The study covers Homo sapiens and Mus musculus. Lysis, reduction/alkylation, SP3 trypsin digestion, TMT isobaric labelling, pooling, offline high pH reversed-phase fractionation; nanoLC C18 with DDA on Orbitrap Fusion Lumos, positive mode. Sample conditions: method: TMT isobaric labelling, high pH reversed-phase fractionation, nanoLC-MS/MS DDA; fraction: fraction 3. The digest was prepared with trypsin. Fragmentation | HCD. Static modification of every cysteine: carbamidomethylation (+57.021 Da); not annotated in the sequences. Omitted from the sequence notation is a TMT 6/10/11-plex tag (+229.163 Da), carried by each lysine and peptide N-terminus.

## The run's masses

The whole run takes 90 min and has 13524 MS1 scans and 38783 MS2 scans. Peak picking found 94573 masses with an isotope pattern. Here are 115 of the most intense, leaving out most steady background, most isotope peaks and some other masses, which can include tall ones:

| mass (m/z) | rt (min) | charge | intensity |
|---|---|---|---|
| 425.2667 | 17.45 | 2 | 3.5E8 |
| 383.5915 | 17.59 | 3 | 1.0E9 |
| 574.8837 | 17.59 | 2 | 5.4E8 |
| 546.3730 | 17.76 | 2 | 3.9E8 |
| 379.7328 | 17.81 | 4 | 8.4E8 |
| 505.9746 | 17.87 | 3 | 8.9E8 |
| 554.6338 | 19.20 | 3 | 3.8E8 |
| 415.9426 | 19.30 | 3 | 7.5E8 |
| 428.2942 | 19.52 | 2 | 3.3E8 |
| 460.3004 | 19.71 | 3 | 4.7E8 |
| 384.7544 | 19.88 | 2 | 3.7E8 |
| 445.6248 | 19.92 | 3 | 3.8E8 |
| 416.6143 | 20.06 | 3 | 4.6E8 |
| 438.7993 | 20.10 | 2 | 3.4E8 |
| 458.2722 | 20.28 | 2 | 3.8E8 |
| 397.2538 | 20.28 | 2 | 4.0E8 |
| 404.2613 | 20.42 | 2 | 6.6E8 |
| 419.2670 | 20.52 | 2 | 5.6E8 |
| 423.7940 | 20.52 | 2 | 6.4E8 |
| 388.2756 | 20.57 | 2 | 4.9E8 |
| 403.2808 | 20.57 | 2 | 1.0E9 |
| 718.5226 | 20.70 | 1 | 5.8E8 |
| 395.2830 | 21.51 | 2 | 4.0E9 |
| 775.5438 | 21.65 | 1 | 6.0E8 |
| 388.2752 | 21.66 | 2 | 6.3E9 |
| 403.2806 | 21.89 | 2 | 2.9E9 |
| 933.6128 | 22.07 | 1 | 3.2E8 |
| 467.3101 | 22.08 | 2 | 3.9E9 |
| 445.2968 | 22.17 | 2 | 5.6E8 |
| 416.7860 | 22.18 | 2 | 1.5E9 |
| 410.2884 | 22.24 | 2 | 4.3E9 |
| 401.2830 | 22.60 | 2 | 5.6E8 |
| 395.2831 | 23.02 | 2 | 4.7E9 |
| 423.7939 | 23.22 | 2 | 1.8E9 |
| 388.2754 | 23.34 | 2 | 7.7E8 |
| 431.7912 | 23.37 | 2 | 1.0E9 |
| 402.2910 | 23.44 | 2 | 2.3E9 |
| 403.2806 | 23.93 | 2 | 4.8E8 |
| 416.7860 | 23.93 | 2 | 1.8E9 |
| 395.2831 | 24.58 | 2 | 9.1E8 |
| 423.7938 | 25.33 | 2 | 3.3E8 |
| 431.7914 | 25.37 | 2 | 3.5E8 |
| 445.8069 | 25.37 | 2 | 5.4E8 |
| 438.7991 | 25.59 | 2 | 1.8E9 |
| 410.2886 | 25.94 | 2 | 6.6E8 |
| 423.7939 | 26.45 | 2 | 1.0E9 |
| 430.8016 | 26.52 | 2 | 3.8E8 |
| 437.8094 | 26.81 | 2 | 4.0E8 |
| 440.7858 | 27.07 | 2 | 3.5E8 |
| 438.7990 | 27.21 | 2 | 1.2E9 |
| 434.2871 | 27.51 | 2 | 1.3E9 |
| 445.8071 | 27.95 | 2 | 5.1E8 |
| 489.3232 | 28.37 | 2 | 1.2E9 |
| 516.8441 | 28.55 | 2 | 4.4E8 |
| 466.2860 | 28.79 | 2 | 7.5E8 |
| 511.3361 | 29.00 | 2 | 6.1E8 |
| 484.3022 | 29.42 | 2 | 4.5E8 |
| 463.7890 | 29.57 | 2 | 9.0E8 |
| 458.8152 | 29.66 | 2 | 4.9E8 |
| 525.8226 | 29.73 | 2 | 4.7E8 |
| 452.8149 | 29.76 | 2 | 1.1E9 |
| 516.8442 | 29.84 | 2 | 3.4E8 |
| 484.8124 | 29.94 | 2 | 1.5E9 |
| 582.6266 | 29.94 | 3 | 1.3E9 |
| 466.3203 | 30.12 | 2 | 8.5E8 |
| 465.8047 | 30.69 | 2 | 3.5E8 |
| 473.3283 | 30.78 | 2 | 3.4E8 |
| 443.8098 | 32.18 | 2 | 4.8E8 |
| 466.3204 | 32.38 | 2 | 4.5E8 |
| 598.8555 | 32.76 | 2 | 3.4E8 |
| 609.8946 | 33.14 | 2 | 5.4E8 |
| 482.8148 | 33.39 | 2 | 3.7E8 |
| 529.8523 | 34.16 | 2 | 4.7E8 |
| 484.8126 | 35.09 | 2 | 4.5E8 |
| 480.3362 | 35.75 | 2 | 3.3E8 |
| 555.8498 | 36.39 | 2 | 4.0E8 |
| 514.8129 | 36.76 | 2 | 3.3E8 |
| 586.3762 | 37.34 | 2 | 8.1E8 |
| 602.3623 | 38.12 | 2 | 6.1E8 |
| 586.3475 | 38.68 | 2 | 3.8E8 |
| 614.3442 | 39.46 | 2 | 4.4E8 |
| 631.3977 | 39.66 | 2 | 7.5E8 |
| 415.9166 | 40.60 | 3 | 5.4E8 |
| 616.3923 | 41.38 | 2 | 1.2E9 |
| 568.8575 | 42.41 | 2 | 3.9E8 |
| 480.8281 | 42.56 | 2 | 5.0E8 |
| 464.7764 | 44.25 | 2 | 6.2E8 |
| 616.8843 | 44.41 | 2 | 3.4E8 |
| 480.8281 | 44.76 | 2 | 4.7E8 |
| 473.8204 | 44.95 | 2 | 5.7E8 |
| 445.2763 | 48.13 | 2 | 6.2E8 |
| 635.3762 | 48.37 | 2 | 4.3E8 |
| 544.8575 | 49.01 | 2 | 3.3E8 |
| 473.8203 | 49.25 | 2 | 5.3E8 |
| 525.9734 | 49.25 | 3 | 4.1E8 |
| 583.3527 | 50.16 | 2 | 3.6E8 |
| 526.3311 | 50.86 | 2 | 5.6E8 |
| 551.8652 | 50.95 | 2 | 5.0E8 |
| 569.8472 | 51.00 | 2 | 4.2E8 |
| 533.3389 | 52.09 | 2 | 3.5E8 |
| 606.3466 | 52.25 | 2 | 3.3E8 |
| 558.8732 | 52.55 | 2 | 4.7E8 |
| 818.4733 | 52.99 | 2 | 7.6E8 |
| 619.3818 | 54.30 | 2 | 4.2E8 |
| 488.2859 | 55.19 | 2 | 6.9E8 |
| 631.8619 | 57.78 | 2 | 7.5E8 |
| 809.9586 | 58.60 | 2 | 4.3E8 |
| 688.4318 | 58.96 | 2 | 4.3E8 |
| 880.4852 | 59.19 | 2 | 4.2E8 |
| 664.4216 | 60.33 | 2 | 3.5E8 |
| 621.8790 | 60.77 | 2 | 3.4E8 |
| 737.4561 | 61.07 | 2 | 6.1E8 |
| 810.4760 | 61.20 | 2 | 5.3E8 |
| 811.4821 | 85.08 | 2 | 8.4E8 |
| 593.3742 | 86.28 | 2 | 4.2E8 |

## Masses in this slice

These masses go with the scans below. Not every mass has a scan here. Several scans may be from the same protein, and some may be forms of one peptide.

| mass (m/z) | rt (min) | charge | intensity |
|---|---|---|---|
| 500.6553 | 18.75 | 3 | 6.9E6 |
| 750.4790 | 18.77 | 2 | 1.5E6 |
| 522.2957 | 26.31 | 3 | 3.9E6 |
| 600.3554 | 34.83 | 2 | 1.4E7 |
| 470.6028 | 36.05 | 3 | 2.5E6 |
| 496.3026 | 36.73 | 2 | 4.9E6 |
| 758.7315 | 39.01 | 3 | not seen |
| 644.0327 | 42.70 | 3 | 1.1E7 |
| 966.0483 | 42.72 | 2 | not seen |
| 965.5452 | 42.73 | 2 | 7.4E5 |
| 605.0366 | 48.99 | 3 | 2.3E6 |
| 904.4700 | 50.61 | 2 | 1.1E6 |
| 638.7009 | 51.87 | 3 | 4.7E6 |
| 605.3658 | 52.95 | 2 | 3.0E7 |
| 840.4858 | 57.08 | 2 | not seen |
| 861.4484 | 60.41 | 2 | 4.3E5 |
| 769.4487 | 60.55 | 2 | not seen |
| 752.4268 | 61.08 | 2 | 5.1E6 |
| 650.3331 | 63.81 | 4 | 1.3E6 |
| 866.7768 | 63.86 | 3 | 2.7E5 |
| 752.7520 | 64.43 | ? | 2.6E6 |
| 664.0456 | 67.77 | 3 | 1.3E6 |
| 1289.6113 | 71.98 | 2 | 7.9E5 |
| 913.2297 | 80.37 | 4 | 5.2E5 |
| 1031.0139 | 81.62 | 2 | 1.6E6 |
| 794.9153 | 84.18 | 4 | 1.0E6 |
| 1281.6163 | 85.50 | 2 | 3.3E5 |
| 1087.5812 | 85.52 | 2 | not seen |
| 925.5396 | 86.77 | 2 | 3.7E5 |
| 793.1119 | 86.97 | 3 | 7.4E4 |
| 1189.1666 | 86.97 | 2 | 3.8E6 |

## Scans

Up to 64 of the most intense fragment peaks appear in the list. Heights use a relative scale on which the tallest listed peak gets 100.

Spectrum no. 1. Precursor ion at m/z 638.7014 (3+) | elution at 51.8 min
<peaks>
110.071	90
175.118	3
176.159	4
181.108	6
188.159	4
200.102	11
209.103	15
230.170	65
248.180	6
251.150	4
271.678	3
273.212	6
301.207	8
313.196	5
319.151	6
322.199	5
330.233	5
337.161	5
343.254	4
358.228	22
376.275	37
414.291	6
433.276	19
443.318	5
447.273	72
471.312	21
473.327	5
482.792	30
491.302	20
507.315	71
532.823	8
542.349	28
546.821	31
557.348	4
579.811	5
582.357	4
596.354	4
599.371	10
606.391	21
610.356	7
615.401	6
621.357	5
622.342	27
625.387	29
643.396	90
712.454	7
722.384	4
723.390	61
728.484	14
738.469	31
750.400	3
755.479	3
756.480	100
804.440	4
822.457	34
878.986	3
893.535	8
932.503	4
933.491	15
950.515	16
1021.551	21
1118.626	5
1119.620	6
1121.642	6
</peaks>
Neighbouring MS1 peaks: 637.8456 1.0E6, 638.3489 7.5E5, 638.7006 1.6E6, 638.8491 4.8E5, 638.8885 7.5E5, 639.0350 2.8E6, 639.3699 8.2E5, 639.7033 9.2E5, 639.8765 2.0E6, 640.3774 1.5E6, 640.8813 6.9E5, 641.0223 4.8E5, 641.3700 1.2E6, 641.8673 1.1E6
Best hit: QIATLHAQVTDMK
Confidence: secure
Runners-up: none
Protein: Myosin-9 (Myh9, Q8VDD5)
Annotation: imm H = 110.071; internal HA-CO = 181.108; internal AQ = 200.102; internal HA = 209.103; whole tag = 230.170; internal LH = 251.150; a1 = 330.233; internal HAQ = 337.161; b1 = 358.228; y1 = 376.275; a2 = 443.318; b6(2+) = 447.273; b2 = 471.312; b7(2+) = 482.792; y2 = 507.315; b3 = 542.349; b8(2+) = 546.821; y8(2+) = 579.811; b9(2+) = 596.354; a4 = 615.401; y3 = 622.342; b4-H2O = 625.387; b4 = 643.396; y4 = 723.390; a5 = 728.484; b5-H2O = 738.469; b5 = 756.480; y5-H2O = 804.440; y5 = 822.457; b6 = 893.535; y6-H2O = 932.503; y6-NH3 = 933.491; y6 = 950.515; y7 = 1021.551

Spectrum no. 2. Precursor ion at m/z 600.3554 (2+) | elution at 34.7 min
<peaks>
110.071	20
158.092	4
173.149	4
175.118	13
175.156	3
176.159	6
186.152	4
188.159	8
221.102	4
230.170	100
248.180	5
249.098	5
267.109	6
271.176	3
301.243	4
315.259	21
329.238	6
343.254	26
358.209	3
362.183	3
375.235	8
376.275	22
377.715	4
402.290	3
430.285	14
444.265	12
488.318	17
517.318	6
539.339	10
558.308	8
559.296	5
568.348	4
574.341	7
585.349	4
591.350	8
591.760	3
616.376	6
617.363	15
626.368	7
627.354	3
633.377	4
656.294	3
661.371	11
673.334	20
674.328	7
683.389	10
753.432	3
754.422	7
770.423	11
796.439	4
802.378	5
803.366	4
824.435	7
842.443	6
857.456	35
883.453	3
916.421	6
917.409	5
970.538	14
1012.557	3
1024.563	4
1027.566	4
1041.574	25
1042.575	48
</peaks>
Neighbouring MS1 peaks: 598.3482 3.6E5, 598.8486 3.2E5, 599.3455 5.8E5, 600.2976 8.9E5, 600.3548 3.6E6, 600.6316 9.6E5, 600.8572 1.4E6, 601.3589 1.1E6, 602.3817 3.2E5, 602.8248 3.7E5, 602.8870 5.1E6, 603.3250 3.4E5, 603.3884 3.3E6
Best hit: LSSGSYK
Confidence: secure
Runners-up: none
Protein: SR-related and CTD-associated factor 8 (Scaf8, Q6DID3)
Annotation: whole tag = 230.170; a1 = 315.259; b1 = 343.254; y1 = 376.275; a2 = 402.290; b2 = 430.285; b3 = 517.318; y2 = 539.339; b4 = 574.341; parent-H2O(2+) = 591.350; y3 = 626.368; a5 = 633.377; b5 = 661.371; y4 = 683.389; y5 = 770.423; a6 = 796.439; b6 = 824.435; y6 = 857.456

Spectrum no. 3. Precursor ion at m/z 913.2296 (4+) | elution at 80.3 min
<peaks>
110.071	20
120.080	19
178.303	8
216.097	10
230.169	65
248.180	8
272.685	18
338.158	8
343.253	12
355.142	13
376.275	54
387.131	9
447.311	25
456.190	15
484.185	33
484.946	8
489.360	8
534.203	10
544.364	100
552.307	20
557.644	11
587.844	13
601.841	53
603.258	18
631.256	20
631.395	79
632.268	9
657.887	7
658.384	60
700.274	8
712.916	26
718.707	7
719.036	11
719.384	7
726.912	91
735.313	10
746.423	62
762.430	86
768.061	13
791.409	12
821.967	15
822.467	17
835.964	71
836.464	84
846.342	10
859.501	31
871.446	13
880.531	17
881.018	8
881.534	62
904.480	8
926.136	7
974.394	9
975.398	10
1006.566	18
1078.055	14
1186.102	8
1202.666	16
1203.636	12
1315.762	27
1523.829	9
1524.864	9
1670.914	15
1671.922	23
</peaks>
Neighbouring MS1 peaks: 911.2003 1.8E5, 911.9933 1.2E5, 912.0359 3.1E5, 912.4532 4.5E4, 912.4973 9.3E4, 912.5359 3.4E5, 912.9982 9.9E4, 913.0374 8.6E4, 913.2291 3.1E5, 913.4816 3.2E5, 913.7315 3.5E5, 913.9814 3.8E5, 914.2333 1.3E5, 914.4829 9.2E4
Best hit: DKENTGVLHAFPPCEFSQQFLDSPAK
Confidence: secure
Runners-up: none
Protein: RNA-binding protein 15 (Rbm15, Q0VBL3)
Annotation: imm H = 110.071; imm F = 120.080; internal NT = 216.097; whole tag = 230.169; y3(2+) = 272.685; internal PPC = 355.142; y1 = 376.275; internal PCE = 387.131; y2 = 447.311; internal PPCE = 484.185; b9(3+) = 484.946; internal PCEF = 534.203; y3 = 544.364; b6(2+) = 552.307; b11(3+) = 557.644; b7(2+) = 601.841; internal PPCEF = 631.256; y4 = 631.395; b8(2+) = 658.384; b15(3+) = 718.707; b15(3+) 13C = 719.036; b9(2+) = 726.912; y5 = 746.423; b10(2+) = 762.430; b11(2+) = 835.964; b11(2+) 13C = 836.464; y6 = 859.501; y7 = 1006.566; b7 = 1202.666; b8 = 1315.762; b11 = 1670.914; b11 13C = 1671.922

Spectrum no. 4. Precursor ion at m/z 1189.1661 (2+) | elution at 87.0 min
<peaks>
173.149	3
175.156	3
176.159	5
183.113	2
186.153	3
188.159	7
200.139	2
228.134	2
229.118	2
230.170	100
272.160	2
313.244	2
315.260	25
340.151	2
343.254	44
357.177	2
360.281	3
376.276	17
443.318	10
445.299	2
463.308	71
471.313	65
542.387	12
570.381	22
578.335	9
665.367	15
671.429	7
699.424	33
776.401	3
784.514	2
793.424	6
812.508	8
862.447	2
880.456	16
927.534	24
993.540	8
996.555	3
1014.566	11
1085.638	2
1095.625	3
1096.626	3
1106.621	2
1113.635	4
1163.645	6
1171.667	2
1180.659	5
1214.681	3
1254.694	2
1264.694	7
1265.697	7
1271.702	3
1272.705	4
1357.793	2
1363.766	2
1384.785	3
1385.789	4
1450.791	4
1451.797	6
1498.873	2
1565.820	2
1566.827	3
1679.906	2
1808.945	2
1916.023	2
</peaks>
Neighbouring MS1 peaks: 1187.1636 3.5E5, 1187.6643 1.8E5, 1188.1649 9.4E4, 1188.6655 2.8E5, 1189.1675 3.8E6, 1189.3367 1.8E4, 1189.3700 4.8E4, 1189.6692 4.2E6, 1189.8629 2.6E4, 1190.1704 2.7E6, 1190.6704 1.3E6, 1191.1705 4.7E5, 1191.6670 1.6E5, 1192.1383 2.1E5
Best hit: LQVELDSVTGLLSQSDSK
Confidence: secure
Runners-up: none
Protein: Myosin-9 (Myh9, Q8VDD5)
Annotation: internal QV-CO = 200.139; internal QV = 228.134; internal VE = 229.118; whole tag = 230.170; internal TGL = 272.160; a1 = 315.260; b1 = 343.254; internal QVE = 357.177; y1 = 376.276; a2 = 443.318; y2-H2O = 445.299; y2 = 463.308; b2 = 471.313; a3 = 542.387; b3 = 570.381; y3 = 578.335; y4 = 665.367; a4 = 671.429; b4 = 699.424; y5-NH3 = 776.401; a5 = 784.514; y5 = 793.424; b5 = 812.508; y6-H2O = 862.447; y6 = 880.456; b6 = 927.534; y7 = 993.540; b7-H2O = 996.555; b7 = 1014.566; a8 = 1085.638; b8-H2O = 1095.625; b8-H2O 13C = 1096.626; y8 = 1106.621; b8 = 1113.635; y9 = 1163.645; parent-NH3(2+) = 1180.659; b9 = 1214.681; y10 = 1264.694; y10 13C = 1265.697; b10 = 1271.702; b10 13C = 1272.705; y11 = 1363.766; b11 = 1384.785; b11 13C = 1385.789; y12 = 1450.791; y12 13C = 1451.797; y13 = 1565.820; y13 13C = 1566.827

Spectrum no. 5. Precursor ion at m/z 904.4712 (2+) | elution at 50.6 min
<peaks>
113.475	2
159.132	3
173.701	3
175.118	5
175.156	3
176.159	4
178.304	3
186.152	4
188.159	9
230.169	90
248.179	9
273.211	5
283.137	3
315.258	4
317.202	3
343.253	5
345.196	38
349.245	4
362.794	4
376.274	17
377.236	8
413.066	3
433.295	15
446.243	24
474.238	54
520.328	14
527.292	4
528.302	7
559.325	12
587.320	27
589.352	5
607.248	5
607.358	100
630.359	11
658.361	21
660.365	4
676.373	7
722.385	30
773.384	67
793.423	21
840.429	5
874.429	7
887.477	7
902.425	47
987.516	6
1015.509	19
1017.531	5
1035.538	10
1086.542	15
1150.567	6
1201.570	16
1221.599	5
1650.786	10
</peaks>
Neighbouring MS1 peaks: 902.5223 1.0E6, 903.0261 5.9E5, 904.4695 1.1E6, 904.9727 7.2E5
Best hit: DELADEIAN(deam)SSGK
Confidence: secure
Runners-up: none
Protein: Myosin-9 (Myh9, Q8VDD5)
Annotation: whole tag = 230.169; a1 = 317.202; b1 = 345.196; y1 = 376.274; y2 = 433.295; a2 = 446.243; b2 = 474.238; y3 = 520.328; a3 = 559.325; b3 = 587.320; y4-H2O = 589.352; y4 = 607.358; a4 = 630.359; b4 = 658.361; y5 = 722.385; b5 = 773.384; y6 = 793.423; a6 = 874.429; b6 = 902.425; a7 = 987.516; b7 = 1015.509; y8-H2O = 1017.531; y8 = 1035.538; b8 = 1086.542; y9 = 1150.567; b9 = 1201.570; y10 = 1221.599

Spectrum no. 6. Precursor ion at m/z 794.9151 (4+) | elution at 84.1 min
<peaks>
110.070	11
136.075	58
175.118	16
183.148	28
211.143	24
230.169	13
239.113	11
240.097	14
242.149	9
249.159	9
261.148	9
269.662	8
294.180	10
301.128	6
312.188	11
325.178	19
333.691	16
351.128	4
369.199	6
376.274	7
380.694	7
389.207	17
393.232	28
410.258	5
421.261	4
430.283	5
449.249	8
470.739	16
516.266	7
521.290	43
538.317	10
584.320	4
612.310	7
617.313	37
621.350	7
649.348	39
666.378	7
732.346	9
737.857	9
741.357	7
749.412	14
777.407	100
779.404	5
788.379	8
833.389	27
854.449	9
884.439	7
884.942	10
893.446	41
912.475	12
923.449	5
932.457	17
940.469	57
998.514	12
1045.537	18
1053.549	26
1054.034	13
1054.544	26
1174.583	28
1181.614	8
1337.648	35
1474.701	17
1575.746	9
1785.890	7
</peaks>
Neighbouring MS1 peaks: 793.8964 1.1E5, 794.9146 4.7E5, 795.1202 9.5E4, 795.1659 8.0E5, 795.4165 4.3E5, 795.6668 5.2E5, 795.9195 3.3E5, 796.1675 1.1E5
Best hit: YQQQYLQPLPLTHYELVTDTFGHR
Confidence: secure
Runners-up: none
Protein: RNA-binding protein 15 (Rbm15, Q0VBL3)
Annotation: imm H = 110.070; imm Y = 136.075; y1 = 175.118; internal PL-CO = 183.148; internal PL = 211.143; whole tag = 230.169; internal TH = 239.113; internal LQ = 242.149; internal PLT-H2O = 294.180; internal HY = 301.128; internal PLT = 312.188; y3 = 369.199; b1 = 393.232; internal PLTH = 449.249; y4 = 516.266; b2 = 521.290; internal PLTHY = 612.310; y5 = 617.313; a3 = 621.350; b3 = 649.348; y6 = 732.346; y12(2+) = 737.857; internal PLTHYE = 741.357; a4 = 749.412; b4 = 777.407; y13(2+) = 788.379; y7 = 833.389; y15-H2O(2+) = 884.439; y15-H2O(2+) 13C = 884.942; y15(2+) = 893.446; a5 = 912.475; b5-NH3 = 923.449; y8 = 932.457; b5 = 940.469; y17(2+) = 998.514; y9 = 1045.537; b6 = 1053.549; y18-NH3(2+) = 1054.034; y18-NH3(2+) 13C = 1054.544; y10 = 1174.583; b7 = 1181.614; y11 = 1337.648; y12 = 1474.701; y13 = 1575.746; y15 = 1785.890

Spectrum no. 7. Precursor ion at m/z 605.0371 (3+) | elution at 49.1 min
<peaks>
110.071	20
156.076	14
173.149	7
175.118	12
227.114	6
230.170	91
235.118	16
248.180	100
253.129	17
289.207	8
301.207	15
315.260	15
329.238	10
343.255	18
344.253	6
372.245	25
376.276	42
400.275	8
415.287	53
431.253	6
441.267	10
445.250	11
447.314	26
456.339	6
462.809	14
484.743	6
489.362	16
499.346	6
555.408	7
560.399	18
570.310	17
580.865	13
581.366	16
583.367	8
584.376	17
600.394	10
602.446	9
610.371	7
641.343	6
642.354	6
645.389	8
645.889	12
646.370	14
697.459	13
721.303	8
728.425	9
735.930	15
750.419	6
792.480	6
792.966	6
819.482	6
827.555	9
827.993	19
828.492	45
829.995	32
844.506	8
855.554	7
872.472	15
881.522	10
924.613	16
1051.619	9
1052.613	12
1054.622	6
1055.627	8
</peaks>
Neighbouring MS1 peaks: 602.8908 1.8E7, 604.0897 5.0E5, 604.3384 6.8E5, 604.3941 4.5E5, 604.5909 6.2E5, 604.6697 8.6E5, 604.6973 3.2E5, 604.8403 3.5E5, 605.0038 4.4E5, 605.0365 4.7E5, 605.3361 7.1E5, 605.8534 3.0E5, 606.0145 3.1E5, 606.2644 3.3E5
Best hit: ISSESRPPQILK
Confidence: secure
Runners-up: none
Protein: Protein O-mannosyl-transferase TMTC3 (Tmtc3, Q8BRH0)
Annotation: whole tag = 230.170; a1 = 315.260; b1 = 343.255; y1 = 376.276; b6(2+) = 445.250; y6(2+) = 462.809; y2 = 489.362; y8(2+) = 584.376; y3 = 602.446; b4 = 646.370; y11(2+) = 735.930; y5 = 827.555; b6-NH3 = 872.472; y6 = 924.613

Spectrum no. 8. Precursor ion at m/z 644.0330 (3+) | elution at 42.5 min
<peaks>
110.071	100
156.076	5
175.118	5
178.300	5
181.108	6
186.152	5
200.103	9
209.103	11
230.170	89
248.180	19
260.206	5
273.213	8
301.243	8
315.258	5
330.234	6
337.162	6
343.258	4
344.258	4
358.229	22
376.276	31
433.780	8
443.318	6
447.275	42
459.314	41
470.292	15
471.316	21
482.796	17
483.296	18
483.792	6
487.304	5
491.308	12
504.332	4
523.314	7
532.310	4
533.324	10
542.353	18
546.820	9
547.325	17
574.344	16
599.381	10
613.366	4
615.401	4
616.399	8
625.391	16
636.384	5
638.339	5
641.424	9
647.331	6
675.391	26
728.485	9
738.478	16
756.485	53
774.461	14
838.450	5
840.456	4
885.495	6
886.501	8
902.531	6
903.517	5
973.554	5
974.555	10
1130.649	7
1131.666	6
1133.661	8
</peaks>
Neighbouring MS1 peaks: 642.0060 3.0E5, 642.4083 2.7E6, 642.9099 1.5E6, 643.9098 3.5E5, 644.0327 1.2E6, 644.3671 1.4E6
Against scan 1, this peptide measures about 15.99 Da heavier. Recurring here: that scan's b1, b2, b3, b5, b6(2+), b7(2+), b8(2+) and y1. Moved by the same mass: that scan's y2 to 523.314, y3 to 638.339, y5 to 838.450.
Best hit: QIATLHAQVTDM(ox)K
Confidence: secure
Runners-up: none
Protein: Myosin-9 (Myh9, Q8VDD5)
Annotation: imm H = 110.071; internal HA-CO = 181.108; internal AQ = 200.103; internal HA = 209.103; whole tag = 230.170; a1 = 330.234; internal HAQ = 337.162; b1 = 358.229; y1 = 376.276; a2 = 443.318; b6(2+) = 447.275; y2-CH4SO = 459.314; b2 = 471.316; b7(2+) = 482.796; b7(2+) 13C = 483.296; y2 = 523.314; b3 = 542.353; b8(2+) = 546.820; y3-CH4SO = 574.344; b4-H2O = 625.391; y3 = 638.339; y4-CH4SO = 675.391; a5 = 728.485; b5-H2O = 738.478; b5 = 756.485; y5-CH4SO = 774.461; y5 = 838.450; y7-CH4SO = 973.554

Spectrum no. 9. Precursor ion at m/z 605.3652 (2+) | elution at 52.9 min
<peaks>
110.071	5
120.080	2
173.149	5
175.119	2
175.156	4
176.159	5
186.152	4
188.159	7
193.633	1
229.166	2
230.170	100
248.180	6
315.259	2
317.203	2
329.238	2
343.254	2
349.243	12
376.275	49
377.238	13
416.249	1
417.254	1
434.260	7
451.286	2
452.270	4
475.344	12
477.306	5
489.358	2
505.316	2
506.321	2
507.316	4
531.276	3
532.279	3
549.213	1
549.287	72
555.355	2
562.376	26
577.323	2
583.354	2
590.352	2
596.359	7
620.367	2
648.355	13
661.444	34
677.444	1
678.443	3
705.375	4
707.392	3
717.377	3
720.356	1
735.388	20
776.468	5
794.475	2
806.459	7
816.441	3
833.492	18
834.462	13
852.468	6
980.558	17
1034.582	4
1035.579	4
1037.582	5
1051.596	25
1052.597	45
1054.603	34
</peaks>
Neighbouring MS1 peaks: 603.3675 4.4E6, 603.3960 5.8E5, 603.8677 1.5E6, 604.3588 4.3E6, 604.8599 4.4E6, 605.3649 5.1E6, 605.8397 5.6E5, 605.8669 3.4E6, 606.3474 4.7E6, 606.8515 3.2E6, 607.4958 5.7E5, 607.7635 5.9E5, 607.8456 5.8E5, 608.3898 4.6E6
Best hit: FGDVSVK
Confidence: secure
Runners-up: none
Protein: RNA-binding protein 15 (Rbm15, Q0VBL3)
Annotation: imm F = 120.080; whole tag = 230.170; a1 = 349.243; y1 = 376.275; b1 = 377.238; b2-H2O = 416.249; y6(2+) = 417.254; b2 = 434.260; y2 = 475.344; b3-H2O = 531.276; b3 = 549.287; y3 = 562.376; parent-H2O(2+) = 596.359; b4 = 648.355; y4 = 661.444; a5 = 707.392; b5-H2O = 717.377; b5 = 735.388; y5 = 776.468; a6 = 806.459; b6-H2O = 816.441; y6 = 833.492; b6 = 834.462

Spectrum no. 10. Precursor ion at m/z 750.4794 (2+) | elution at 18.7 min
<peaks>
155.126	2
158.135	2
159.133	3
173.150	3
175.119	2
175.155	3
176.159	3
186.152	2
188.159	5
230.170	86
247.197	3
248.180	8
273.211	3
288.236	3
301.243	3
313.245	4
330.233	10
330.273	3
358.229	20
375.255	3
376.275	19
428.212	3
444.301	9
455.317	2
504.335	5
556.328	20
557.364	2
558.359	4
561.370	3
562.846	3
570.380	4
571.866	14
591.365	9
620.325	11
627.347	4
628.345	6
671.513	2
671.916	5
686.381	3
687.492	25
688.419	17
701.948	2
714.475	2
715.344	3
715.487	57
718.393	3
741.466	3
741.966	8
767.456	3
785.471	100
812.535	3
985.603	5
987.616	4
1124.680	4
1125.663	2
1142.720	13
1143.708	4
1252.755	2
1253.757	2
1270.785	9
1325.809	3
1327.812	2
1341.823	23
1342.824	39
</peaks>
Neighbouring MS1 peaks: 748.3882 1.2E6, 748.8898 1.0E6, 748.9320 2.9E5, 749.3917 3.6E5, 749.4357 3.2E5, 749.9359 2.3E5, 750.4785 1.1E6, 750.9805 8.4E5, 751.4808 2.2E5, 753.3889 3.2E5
Best hit: QKPPSQK
Confidence: secure
Runners-up: none
Protein: RNA-binding protein 15 (Rbm15, Q0VBL3)
Annotation: whole tag = 230.170; a1 = 330.233; b1 = 358.229; y1 = 376.275; internal KP = 455.317; y2 = 504.335; b6(2+) = 562.846; y6(2+) = 571.866; y3 = 591.365; a2 = 687.492; y4 = 688.419; b2 = 715.487; parent-H2O(2+) = 741.466; parent-NH3(2+) = 741.966; y5-H2O = 767.456; y5 = 785.471; b3 = 812.535; b6 = 1124.680; y6 = 1142.720

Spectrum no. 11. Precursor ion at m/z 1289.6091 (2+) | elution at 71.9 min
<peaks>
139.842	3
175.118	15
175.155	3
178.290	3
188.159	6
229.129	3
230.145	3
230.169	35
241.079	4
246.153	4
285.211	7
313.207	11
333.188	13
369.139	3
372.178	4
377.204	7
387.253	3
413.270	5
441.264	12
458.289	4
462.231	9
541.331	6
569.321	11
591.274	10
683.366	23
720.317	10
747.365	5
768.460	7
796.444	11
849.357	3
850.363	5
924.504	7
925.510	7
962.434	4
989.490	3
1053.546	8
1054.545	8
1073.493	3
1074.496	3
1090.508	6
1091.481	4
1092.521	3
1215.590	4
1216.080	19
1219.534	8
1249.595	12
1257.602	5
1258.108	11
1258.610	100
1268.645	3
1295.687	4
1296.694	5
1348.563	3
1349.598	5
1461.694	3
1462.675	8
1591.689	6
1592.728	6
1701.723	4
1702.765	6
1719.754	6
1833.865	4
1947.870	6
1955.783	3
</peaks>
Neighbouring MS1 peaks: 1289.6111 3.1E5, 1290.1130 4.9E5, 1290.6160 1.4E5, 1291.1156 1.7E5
Best hit: M(ox)QQNIQELEEQLEEEESAR
Confidence: secure
Runners-up: none
Protein: Myosin-9 (Myh9, Q8VDD5)
Annotation: y1 = 175.118; y2-NH3 = 229.129; whole tag = 230.169; y2 = 246.153; y3 = 333.188; internal ELE = 372.178; b1 = 377.204; b2-CH4SO = 441.264; y4 = 462.231; b3-CH4SO = 569.321; y5 = 591.274; b4-CH4SO = 683.366; y6 = 720.317; b4 = 747.365; b5-CH4SO = 796.444; y7 = 849.357; b6-CH4SO = 924.504; b6-CH4SO 13C = 925.510; y8 = 962.434; b7-CH4SO = 1053.546; b7-CH4SO 13C = 1054.545; y9-NH3 = 1073.493; y9-NH3 13C = 1074.496; y9 = 1090.508; y18-H2O(2+) = 1092.521; y10 = 1219.534; parent-CH4SO(2+) = 1257.602; parent-CH4SO(2+) 13C = 1258.108; y11 = 1348.563; y12 = 1461.694; y14-NH3 = 1701.723

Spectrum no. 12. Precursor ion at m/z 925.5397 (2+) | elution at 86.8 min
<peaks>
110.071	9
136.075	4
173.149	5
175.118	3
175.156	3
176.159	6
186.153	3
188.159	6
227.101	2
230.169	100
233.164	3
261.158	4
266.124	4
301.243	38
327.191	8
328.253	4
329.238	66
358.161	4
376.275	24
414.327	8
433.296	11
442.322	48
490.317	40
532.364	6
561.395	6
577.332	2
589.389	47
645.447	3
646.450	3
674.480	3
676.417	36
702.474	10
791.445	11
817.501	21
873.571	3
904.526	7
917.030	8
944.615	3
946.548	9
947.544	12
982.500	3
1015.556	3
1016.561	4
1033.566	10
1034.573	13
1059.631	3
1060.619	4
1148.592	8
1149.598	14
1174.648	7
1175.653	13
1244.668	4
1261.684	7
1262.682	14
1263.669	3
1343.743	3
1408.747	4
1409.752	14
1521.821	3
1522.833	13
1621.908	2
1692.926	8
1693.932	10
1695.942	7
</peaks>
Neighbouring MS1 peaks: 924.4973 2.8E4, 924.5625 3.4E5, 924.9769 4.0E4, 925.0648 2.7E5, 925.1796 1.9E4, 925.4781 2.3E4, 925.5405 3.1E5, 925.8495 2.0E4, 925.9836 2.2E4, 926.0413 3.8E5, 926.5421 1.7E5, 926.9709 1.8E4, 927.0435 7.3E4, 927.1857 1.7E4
Best hit: VIFIDELDSVGGK
Confidence: secure
Runners-up: none
Protein: ATP-dependent zinc metalloprotease YME1L1 (Yme1l1, O88967)
Annotation: whole tag = 230.169; internal IF-CO = 233.164; internal IF = 261.158; a1 = 301.243; b1 = 329.238; internal IDE = 358.161; y1 = 376.275; a2 = 414.327; y2 = 433.296; b2 = 442.322; y3 = 490.317; a3 = 561.395; b3 = 589.389; a4 = 674.480; y5 = 676.417; b4 = 702.474; y6 = 791.445; b5 = 817.501; y7 = 904.526; parent-NH3(2+) = 917.030; b6 = 946.548; y8-H2O = 1015.556; y8-H2O 13C = 1016.561; y8 = 1033.566; y8 13C = 1034.573; b7 = 1059.631; y9 = 1148.592; b8 = 1174.648; b9 = 1261.684; y11 = 1408.747; y12 = 1521.821

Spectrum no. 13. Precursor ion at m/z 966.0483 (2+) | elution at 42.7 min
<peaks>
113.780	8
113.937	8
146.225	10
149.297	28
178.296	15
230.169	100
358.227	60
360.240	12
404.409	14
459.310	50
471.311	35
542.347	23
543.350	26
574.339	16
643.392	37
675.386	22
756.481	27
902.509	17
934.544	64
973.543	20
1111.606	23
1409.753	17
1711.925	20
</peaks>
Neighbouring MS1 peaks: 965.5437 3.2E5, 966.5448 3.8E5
Best hit: QIATLHAQVTDM(ox)K selected as M+1
Confidence: favoured
Runners-up: none
Protein: Myosin-9 (Myh9, Q8VDD5), if the peptide is right
Annotation: whole tag = 230.169; b1 = 358.227; y2-CH4SO = 459.310; b2 = 471.311; b3 = 542.347; b3 13C = 543.350; y3-CH4SO = 574.339; b4 = 643.392; y4-CH4SO = 675.386; b5 = 756.481; y6-CH4SO = 902.509; y7-CH4SO = 973.543

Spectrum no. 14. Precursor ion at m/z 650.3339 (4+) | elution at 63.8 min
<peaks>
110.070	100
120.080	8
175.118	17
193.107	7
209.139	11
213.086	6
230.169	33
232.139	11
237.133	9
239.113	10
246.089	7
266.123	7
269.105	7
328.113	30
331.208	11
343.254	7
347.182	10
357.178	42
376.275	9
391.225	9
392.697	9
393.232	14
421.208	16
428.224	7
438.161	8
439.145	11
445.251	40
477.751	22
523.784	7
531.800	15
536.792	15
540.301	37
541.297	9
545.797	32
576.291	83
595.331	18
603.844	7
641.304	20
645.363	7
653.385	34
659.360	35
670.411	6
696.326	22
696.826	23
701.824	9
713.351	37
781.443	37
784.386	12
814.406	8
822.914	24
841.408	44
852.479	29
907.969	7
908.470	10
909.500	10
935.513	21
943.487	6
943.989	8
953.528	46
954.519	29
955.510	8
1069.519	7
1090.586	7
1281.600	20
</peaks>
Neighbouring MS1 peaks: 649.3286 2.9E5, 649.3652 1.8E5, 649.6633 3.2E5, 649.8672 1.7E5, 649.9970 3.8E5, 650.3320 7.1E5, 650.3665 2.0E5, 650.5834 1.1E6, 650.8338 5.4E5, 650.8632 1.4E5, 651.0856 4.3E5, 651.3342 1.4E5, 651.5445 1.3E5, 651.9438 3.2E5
Best hit: YFLQATHVQPDDIGAHMNVGR
Confidence: secure
Runners-up: none
Protein: Protein O-mannosyl-transferase TMTC3 (Tmtc3, Q8BRH0)
Annotation: imm H = 110.070; imm F = 120.080; y1 = 175.118; internal HV-CO = 209.139; internal PD = 213.086; whole tag = 230.169; y2 = 232.139; internal HV = 237.133; internal TH = 239.113; internal MN = 246.089; internal GAH = 266.123; internal HM = 269.105; internal PDD = 328.113; y3 = 331.208; y6(2+) = 357.178; y7(2+) = 392.697; b1 = 393.232; y8(2+) = 421.208; y4-NH3 = 428.224; y4 = 445.251; y9(2+) = 477.751; b7-H2O(2+) = 536.792; b2 = 540.301; b7(2+) = 545.797; y5 = 576.291; b8(2+) = 595.331; y12(2+) = 641.304; b3 = 653.385; b9(2+) = 659.360; y6-NH3 = 696.326; y13-NH3(2+) = 696.826; y6 = 713.351; b4 = 781.443; y7 = 784.386; b12-NH3(2+) = 814.406; b12(2+) = 822.914; y8 = 841.408; b5 = 852.479; b14(2+) = 907.969; b14(2+) 13C = 908.470; b6-H2O = 935.513; b15(2+) = 943.487; b15(2+) 13C = 943.989; b6 = 953.528; y10 = 1069.519; b7 = 1090.586; y12 = 1281.600

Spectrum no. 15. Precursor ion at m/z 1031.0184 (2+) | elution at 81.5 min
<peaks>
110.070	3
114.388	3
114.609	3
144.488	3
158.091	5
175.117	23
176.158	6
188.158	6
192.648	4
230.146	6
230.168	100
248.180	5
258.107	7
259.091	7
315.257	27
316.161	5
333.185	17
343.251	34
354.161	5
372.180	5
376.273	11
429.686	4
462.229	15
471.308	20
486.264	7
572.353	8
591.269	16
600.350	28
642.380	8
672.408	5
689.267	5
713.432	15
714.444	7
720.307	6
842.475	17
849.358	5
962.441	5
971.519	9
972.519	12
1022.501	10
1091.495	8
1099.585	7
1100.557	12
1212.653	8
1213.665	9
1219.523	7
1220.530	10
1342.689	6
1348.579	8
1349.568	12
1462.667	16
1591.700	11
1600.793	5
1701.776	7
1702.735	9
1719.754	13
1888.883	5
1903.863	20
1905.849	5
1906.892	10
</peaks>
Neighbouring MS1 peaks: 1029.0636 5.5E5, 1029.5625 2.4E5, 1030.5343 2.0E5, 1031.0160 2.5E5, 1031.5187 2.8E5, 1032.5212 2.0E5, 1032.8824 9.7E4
Against scan 11, the neutral mass is about 517.18 Da lighter. Shared peaks include scan 11's y3, y4, y5, y6, y7, y8, y10 and y11.
Best hit: IQELEEQLEEEESAR
Confidence: secure
Runners-up: none
Protein: Myosin-9 (Myh9, Q8VDD5)
Annotation: y1-NH3 = 158.091; y1 = 175.117; whole tag = 230.168; internal QE = 258.107; internal EE = 259.091; a1 = 315.257; y3-NH3 = 316.161; y3 = 333.185; b1 = 343.251; y4 = 462.229; b2 = 471.308; a3 = 572.353; y5 = 591.269; b3 = 600.350; b4 = 713.432; y6 = 720.307; b5 = 842.475; y7 = 849.358; y8 = 962.441; b6 = 971.519; parent-NH3(2+) = 1022.501; b7 = 1099.585; b8 = 1212.653; b8 13C = 1213.665; y10 = 1219.523; y10 13C = 1220.530; y11 = 1348.579

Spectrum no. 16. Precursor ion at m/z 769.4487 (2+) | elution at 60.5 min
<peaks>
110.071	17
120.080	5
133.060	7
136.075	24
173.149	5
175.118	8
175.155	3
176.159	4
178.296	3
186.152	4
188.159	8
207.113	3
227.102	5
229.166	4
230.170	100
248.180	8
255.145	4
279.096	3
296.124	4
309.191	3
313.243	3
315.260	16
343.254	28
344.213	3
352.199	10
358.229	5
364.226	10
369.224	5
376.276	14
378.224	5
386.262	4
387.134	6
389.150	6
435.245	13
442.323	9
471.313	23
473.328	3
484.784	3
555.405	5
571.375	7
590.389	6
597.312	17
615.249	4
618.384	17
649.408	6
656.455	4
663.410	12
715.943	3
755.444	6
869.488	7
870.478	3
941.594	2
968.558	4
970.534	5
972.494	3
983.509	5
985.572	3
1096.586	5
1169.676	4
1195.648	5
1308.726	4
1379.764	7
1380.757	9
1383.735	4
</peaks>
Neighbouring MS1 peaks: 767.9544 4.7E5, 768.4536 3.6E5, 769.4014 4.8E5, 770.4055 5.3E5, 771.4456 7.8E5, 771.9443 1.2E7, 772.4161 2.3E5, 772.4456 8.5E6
Best hit: LVLTAVDGGNPPR
Confidence: secure
Runners-up: none
Protein: Protocadherin gamma-C4 (PCDHGC4, Q9Y5F7, Homo sapiens)
Annotation: y1 = 175.118; whole tag = 230.170; y2-NH3 = 255.145; a1 = 315.260; b1 = 343.254; y3-NH3 = 352.199; y3 = 369.224; b2 = 442.323; b3 = 555.405; y6 = 597.312; b4 = 656.455; b7 = 941.594; y11 = 1096.586; b10 = 1169.676; y12 = 1195.648

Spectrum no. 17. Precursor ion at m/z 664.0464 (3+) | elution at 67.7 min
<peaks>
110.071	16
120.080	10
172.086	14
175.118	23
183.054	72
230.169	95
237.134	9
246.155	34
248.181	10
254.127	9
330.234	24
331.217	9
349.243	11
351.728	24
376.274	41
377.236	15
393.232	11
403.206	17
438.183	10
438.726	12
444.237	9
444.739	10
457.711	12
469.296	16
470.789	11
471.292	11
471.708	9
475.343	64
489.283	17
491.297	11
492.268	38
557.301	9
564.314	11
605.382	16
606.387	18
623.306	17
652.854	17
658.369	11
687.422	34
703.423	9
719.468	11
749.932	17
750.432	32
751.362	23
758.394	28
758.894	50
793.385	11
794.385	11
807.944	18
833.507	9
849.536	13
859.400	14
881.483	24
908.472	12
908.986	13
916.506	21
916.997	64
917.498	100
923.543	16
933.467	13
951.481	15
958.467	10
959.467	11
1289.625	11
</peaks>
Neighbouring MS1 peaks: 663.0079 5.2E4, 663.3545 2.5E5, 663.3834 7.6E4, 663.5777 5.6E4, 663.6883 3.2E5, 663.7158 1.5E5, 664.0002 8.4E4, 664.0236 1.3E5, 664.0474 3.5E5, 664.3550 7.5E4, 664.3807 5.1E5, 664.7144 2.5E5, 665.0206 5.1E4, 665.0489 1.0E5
Best hit: FDMQVTVPRPDVK
Confidence: secure
Runners-up: none
Protein: ATP-dependent zinc metalloprotease YME1L1 (Yme1l1, O88967)
Annotation: imm F = 120.080; whole tag = 230.169; a1 = 349.243; y1 = 376.274; b1 = 377.236; y6(2+) = 470.789; y6(2+) 13C = 471.292; y2 = 475.343; b2 = 492.268; b3 = 623.306; parent-NH3(3+) = 658.369; y4 = 687.422; y11(2+) = 749.932; b4 = 751.362; b11(2+) = 758.394; b11(2+) 13C = 758.894; y6-NH3 = 923.543; b6-H2O = 933.467; b6 = 951.481

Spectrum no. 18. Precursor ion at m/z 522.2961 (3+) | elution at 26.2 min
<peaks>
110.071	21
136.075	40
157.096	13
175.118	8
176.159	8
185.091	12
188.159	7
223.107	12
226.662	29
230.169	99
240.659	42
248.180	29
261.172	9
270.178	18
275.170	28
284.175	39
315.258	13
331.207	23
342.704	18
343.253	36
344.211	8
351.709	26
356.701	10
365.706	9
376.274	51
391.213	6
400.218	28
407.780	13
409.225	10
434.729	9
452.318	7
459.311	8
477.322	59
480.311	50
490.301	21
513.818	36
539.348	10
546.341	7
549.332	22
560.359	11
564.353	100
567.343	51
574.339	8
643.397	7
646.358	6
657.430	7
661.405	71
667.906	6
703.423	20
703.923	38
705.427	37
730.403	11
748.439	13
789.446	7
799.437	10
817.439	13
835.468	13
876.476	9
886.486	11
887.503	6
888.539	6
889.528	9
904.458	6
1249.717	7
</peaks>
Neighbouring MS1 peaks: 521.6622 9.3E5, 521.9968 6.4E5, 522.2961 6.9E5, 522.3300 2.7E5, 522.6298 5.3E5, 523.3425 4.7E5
Best hit: LHSYSSPSTK
Confidence: secure
Runners-up: none
Protein: RNA-binding protein 15 (Rbm15, Q0VBL3)
Annotation: imm H = 110.071; imm Y = 136.075; internal SP-CO = 157.096; internal SP = 185.091; whole tag = 230.169; b2(2+) = 240.659; b3-H2O(2+) = 275.170; b3(2+) = 284.175; a1 = 315.258; y4(2+) = 331.207; b1 = 343.253; b4-H2O(2+) = 356.701; b4(2+) = 365.706; y1 = 376.274; b5-H2O(2+) = 400.218; b5(2+) = 409.225; a2 = 452.318; y2-H2O = 459.311; y2 = 477.322; b2 = 480.311; a3 = 539.348; y3-H2O = 546.341; b3-H2O = 549.332; y3 = 564.353; b3 = 567.343; y4-H2O = 643.397; y4 = 661.405; b4 = 730.403; y5 = 748.439; a5 = 789.446; b5 = 817.439; y6 = 835.468

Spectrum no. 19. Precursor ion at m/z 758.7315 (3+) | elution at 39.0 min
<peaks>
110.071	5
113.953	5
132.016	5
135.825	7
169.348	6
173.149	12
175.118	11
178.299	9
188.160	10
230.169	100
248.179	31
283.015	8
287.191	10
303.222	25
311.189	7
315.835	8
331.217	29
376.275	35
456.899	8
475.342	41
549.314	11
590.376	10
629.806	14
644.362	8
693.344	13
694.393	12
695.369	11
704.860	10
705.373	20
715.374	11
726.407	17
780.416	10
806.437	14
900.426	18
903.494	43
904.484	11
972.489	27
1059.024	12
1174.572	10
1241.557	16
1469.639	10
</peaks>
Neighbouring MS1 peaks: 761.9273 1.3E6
Best hit: TPGTEEREEIPSEDVK
Confidence: secure
Runners-up: none
Protein: Protein O-mannosyl-transferase TMTC3 (Tmtc3, Q8BRH0)
Annotation: whole tag = 230.169; a1 = 303.222; b1 = 331.217; y1 = 376.275; y2 = 475.342; b9(2+) = 629.806; b5 = 715.374; y5 = 806.437; b14(2+) = 900.426; y6 = 903.494; y15(2+) = 972.489

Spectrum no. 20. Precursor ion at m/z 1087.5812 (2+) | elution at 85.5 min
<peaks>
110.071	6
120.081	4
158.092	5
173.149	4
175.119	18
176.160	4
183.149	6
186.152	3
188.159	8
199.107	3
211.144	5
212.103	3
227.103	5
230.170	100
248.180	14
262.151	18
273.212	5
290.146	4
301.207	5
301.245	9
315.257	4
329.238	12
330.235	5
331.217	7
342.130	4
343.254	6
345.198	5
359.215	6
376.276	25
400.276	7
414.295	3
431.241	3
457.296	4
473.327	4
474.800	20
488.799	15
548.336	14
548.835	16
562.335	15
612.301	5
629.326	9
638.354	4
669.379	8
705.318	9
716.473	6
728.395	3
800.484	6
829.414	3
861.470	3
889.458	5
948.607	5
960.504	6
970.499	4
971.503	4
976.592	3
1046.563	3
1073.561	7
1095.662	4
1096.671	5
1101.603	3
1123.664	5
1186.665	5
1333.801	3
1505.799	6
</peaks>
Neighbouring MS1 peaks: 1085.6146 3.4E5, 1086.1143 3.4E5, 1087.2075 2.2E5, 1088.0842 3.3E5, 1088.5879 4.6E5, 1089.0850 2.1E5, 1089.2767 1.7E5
Best hit: VAGPN(deam)GYAILLAVPGSSDSR
Confidence: probable
Runners-up: none
Protein: RNA-binding protein 15 (Rbm15, Q0VBL3)
Annotation: y1-NH3 = 158.092; y1 = 175.119; whole tag = 230.170; y2 = 262.151; a1 = 301.245; b1 = 329.238; b2 = 400.276; b3 = 457.296; b5 = 669.379; y7 = 705.318; a7 = 861.470; b7 = 889.458; b8 = 960.504; y10-H2O = 970.499; y10-H2O 13C = 971.503; y11 = 1101.603; b10 = 1186.665; y15 = 1505.799

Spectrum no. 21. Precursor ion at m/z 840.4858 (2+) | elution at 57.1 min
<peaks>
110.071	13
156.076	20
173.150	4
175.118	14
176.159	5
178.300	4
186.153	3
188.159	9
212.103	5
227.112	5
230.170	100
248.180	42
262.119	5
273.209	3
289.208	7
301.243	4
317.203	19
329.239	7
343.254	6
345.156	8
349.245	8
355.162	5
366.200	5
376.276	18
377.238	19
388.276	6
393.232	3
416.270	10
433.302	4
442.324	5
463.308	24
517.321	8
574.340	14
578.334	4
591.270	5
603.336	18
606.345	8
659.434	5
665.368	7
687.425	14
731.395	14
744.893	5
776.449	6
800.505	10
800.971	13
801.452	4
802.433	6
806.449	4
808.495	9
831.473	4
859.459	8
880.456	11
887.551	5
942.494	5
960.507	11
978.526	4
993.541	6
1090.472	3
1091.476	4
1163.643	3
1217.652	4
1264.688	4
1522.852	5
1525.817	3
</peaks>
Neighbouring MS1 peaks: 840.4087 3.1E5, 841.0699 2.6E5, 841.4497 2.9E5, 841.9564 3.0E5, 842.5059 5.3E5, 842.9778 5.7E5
Against scan 4, the neutral mass is about 697.36 Da lighter. Recurring here: that scan's y1, y2, y3, y4, y6, y7, y9 and y10. Moved by the same mass: that scan's b7 to 317.203 (b1 here), b8 to 416.270 (b2 here), b9 to 517.321 (b3 here), b10 to 574.340 (b4 here), b11 to 687.425 (b5 here).
Best hit: SVTGLLSQSDSK
Confidence: secure
Runners-up: none
Protein: Myosin-9 (Myh9, Q8VDD5)
Annotation: whole tag = 230.170; a1 = 289.208; b1 = 317.203; y1 = 376.276; a2 = 388.276; b2 = 416.270; y2 = 463.308; b3 = 517.321; b4 = 574.340; y3 = 578.334; y4 = 665.368; b5 = 687.425; b6 = 800.505; parent-H2O(2+) = 831.473; y6 = 880.456; y7 = 993.541; y9 = 1163.643; b10 = 1217.652; y10 = 1264.688

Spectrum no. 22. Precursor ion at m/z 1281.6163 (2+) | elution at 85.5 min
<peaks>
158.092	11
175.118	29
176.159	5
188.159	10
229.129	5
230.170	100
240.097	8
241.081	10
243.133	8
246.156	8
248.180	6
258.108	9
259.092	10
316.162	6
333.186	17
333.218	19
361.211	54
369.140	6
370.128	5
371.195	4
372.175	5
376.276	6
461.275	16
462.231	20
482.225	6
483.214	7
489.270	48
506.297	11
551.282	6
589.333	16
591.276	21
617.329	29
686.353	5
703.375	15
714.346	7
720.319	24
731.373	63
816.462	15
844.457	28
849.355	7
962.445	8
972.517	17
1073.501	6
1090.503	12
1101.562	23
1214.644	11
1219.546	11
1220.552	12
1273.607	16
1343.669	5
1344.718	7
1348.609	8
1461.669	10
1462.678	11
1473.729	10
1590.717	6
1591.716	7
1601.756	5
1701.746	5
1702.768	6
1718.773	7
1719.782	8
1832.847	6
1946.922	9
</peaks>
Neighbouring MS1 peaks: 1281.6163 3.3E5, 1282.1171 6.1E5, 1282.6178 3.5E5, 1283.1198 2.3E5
Against scan 11, this peptide measures about 15.99 Da lighter. Recurring here: scan 11's y4, y5, y6, y7, y8, y9, y10 and y12. Shifted by that mass: that scan's b1 to 361.211, b4 to 731.373.
Best hit: MQQNIQELEEQLEEEESAR
Confidence: secure
Runners-up: none
Protein: Myosin-9 (Myh9, Q8VDD5)
Annotation: y1-NH3 = 158.092; y1 = 175.118; y2-NH3 = 229.129; whole tag = 230.170; internal QE-H2O = 240.097; internal EE-H2O = 241.081; internal EL = 243.133; y2 = 246.156; internal QE = 258.108; internal EE = 259.092; y3-NH3 = 316.162; y3 = 333.186; a1 = 333.218; b1 = 361.211; internal IQE = 371.195; internal ELE = 372.175; a2 = 461.275; y4 = 462.231; b2 = 489.270; a3 = 589.333; y5 = 591.276; b3 = 617.329; a4 = 703.375; b4-NH3 = 714.346; y6 = 720.319; b4 = 731.373; a5 = 816.462; b5 = 844.457; y7 = 849.355; y8 = 962.445; b6 = 972.517; y9 = 1090.503; b7 = 1101.562; b8 = 1214.644; y10 = 1219.546; y10 13C = 1220.552; y12 = 1461.669; y12 13C = 1462.678; y13 = 1590.717; y13 13C = 1591.716; y14-NH3 = 1701.746; y14 = 1718.773; y14 13C = 1719.782

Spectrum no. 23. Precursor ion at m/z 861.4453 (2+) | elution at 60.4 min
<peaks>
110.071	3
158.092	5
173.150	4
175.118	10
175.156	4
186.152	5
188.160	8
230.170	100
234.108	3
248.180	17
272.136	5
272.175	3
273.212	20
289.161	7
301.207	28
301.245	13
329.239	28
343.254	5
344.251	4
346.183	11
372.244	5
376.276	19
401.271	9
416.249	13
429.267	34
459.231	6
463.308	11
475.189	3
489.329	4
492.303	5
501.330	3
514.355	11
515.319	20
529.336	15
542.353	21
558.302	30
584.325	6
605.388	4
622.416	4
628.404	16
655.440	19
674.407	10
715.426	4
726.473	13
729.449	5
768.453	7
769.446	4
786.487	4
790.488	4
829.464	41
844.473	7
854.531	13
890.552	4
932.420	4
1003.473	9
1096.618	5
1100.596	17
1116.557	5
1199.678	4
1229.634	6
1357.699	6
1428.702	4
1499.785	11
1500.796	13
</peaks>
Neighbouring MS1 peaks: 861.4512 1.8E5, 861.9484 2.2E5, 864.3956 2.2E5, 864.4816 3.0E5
Best hit: AQLLAQMDVSM(ox)GGR
Confidence: secure
Runners-up: none
Protein: ATP-dependent zinc metalloprotease YME1L1 (Yme1l1, O88967)
Annotation: y1-NH3 = 158.092; y1 = 175.118; whole tag = 230.170; y3-NH3 = 272.136; a1 = 273.212; y3 = 289.161; b1 = 301.207; a2 = 401.271; b2 = 429.267; y5-CH4SO = 459.231; a3 = 514.355; b3 = 542.353; y6-CH4SO = 558.302; b4 = 655.440; b5 = 726.473; b6 = 854.531; b8 = 1100.596; y11-CH4SO = 1116.557; b9 = 1199.678; y12-CH4SO = 1229.634; y13-CH4SO = 1357.699

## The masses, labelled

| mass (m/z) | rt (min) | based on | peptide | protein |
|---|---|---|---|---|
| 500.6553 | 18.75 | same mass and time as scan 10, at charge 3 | QKPPSQK | Rbm15 |
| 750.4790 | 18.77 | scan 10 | QKPPSQK | Rbm15 |
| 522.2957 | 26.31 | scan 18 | LHSYSSPSTK | Rbm15 |
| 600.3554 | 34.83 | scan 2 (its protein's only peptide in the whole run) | LSSGSYK | Scaf8 (rests on one peptide) |
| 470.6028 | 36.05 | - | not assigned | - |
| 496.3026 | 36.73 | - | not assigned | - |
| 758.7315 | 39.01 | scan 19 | TPGTEEREEIPSEDVK | Tmtc3 |
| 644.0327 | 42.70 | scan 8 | QIATLHAQVTDM(ox)K | Myh9 |
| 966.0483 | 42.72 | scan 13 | QIATLHAQVTDM(ox)K selected as M+1 (uncertain) | Myh9, if the peptide is right |
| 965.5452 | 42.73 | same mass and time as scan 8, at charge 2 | QIATLHAQVTDM(ox)K | Myh9 |
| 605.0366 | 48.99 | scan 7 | ISSESRPPQILK | Tmtc3 |
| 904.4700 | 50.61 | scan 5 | DELADEIAN(deam)SSGK | Myh9 |
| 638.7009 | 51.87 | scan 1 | QIATLHAQVTDMK | Myh9 |
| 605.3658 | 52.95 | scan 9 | FGDVSVK | Rbm15 |
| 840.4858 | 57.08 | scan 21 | SVTGLLSQSDSK | Myh9 |
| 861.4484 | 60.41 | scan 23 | AQLLAQMDVSM(ox)GGR | Yme1l1 |
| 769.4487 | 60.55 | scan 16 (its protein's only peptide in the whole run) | LVLTAVDGGNPPR | PCDHGC4 (rests on one peptide) |
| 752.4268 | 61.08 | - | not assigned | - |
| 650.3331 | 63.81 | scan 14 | YFLQATHVQPDDIGAHMNVGR | Tmtc3 |
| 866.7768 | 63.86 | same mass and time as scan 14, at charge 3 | YFLQATHVQPDDIGAHMNVGR | Tmtc3 |
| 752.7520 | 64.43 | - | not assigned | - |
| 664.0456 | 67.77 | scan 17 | FDMQVTVPRPDVK | Yme1l1 |
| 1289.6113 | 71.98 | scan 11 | M(ox)QQNIQELEEQLEEEESAR | Myh9 |
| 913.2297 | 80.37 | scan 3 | DKENTGVLHAFPPCEFSQQFLDSPAK | Rbm15 |
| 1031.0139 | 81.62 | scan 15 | IQELEEQLEEEESAR | Myh9 |
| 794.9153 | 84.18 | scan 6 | YQQQYLQPLPLTHYELVTDTFGHR | Rbm15 |
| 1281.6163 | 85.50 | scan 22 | MQQNIQELEEQLEEEESAR | Myh9 |
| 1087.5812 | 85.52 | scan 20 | VAGPN(deam)GYAILLAVPGSSDSR | Rbm15 |
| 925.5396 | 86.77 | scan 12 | VIFIDELDSVGGK | Yme1l1 |
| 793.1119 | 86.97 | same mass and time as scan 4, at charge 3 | LQVELDSVTGLLSQSDSK | Myh9 |
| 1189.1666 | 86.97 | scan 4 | LQVELDSVTGLLSQSDSK | Myh9 |

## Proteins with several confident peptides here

- Scans 1, 4, 5, 8, 11, 15, 21 and 22: 6 peptides of Myosin-9 (Myh9, Q8VDD5). These scans cover residues 941-959, 1278-1295, 1358-1370 and 1704-1716 of its 1960 residues. Scan 13 may belong here too.
- Scans 3, 6, 9, 10, 18 and 20: 6 peptides of RNA-binding protein 15 (Rbm15, Q0VBL3). These scans cover residues 122-131, 196-202, 532-555, 764-770, 852-871 and 914-939 of its 962 residues.
- Scans 7, 14 and 19: 3 peptides of Protein O-mannosyl-transferase TMTC3 (Tmtc3, Q8BRH0). These scans cover residues 473-493, 839-854 and 856-867 of its 920 residues.
- Scans 12, 17 and 23: 3 peptides of ATP-dependent zinc metalloprotease YME1L1 (Yme1l1, O88967). These scans cover residues 376-388, 440-452 and 587-600 of its 715 residues.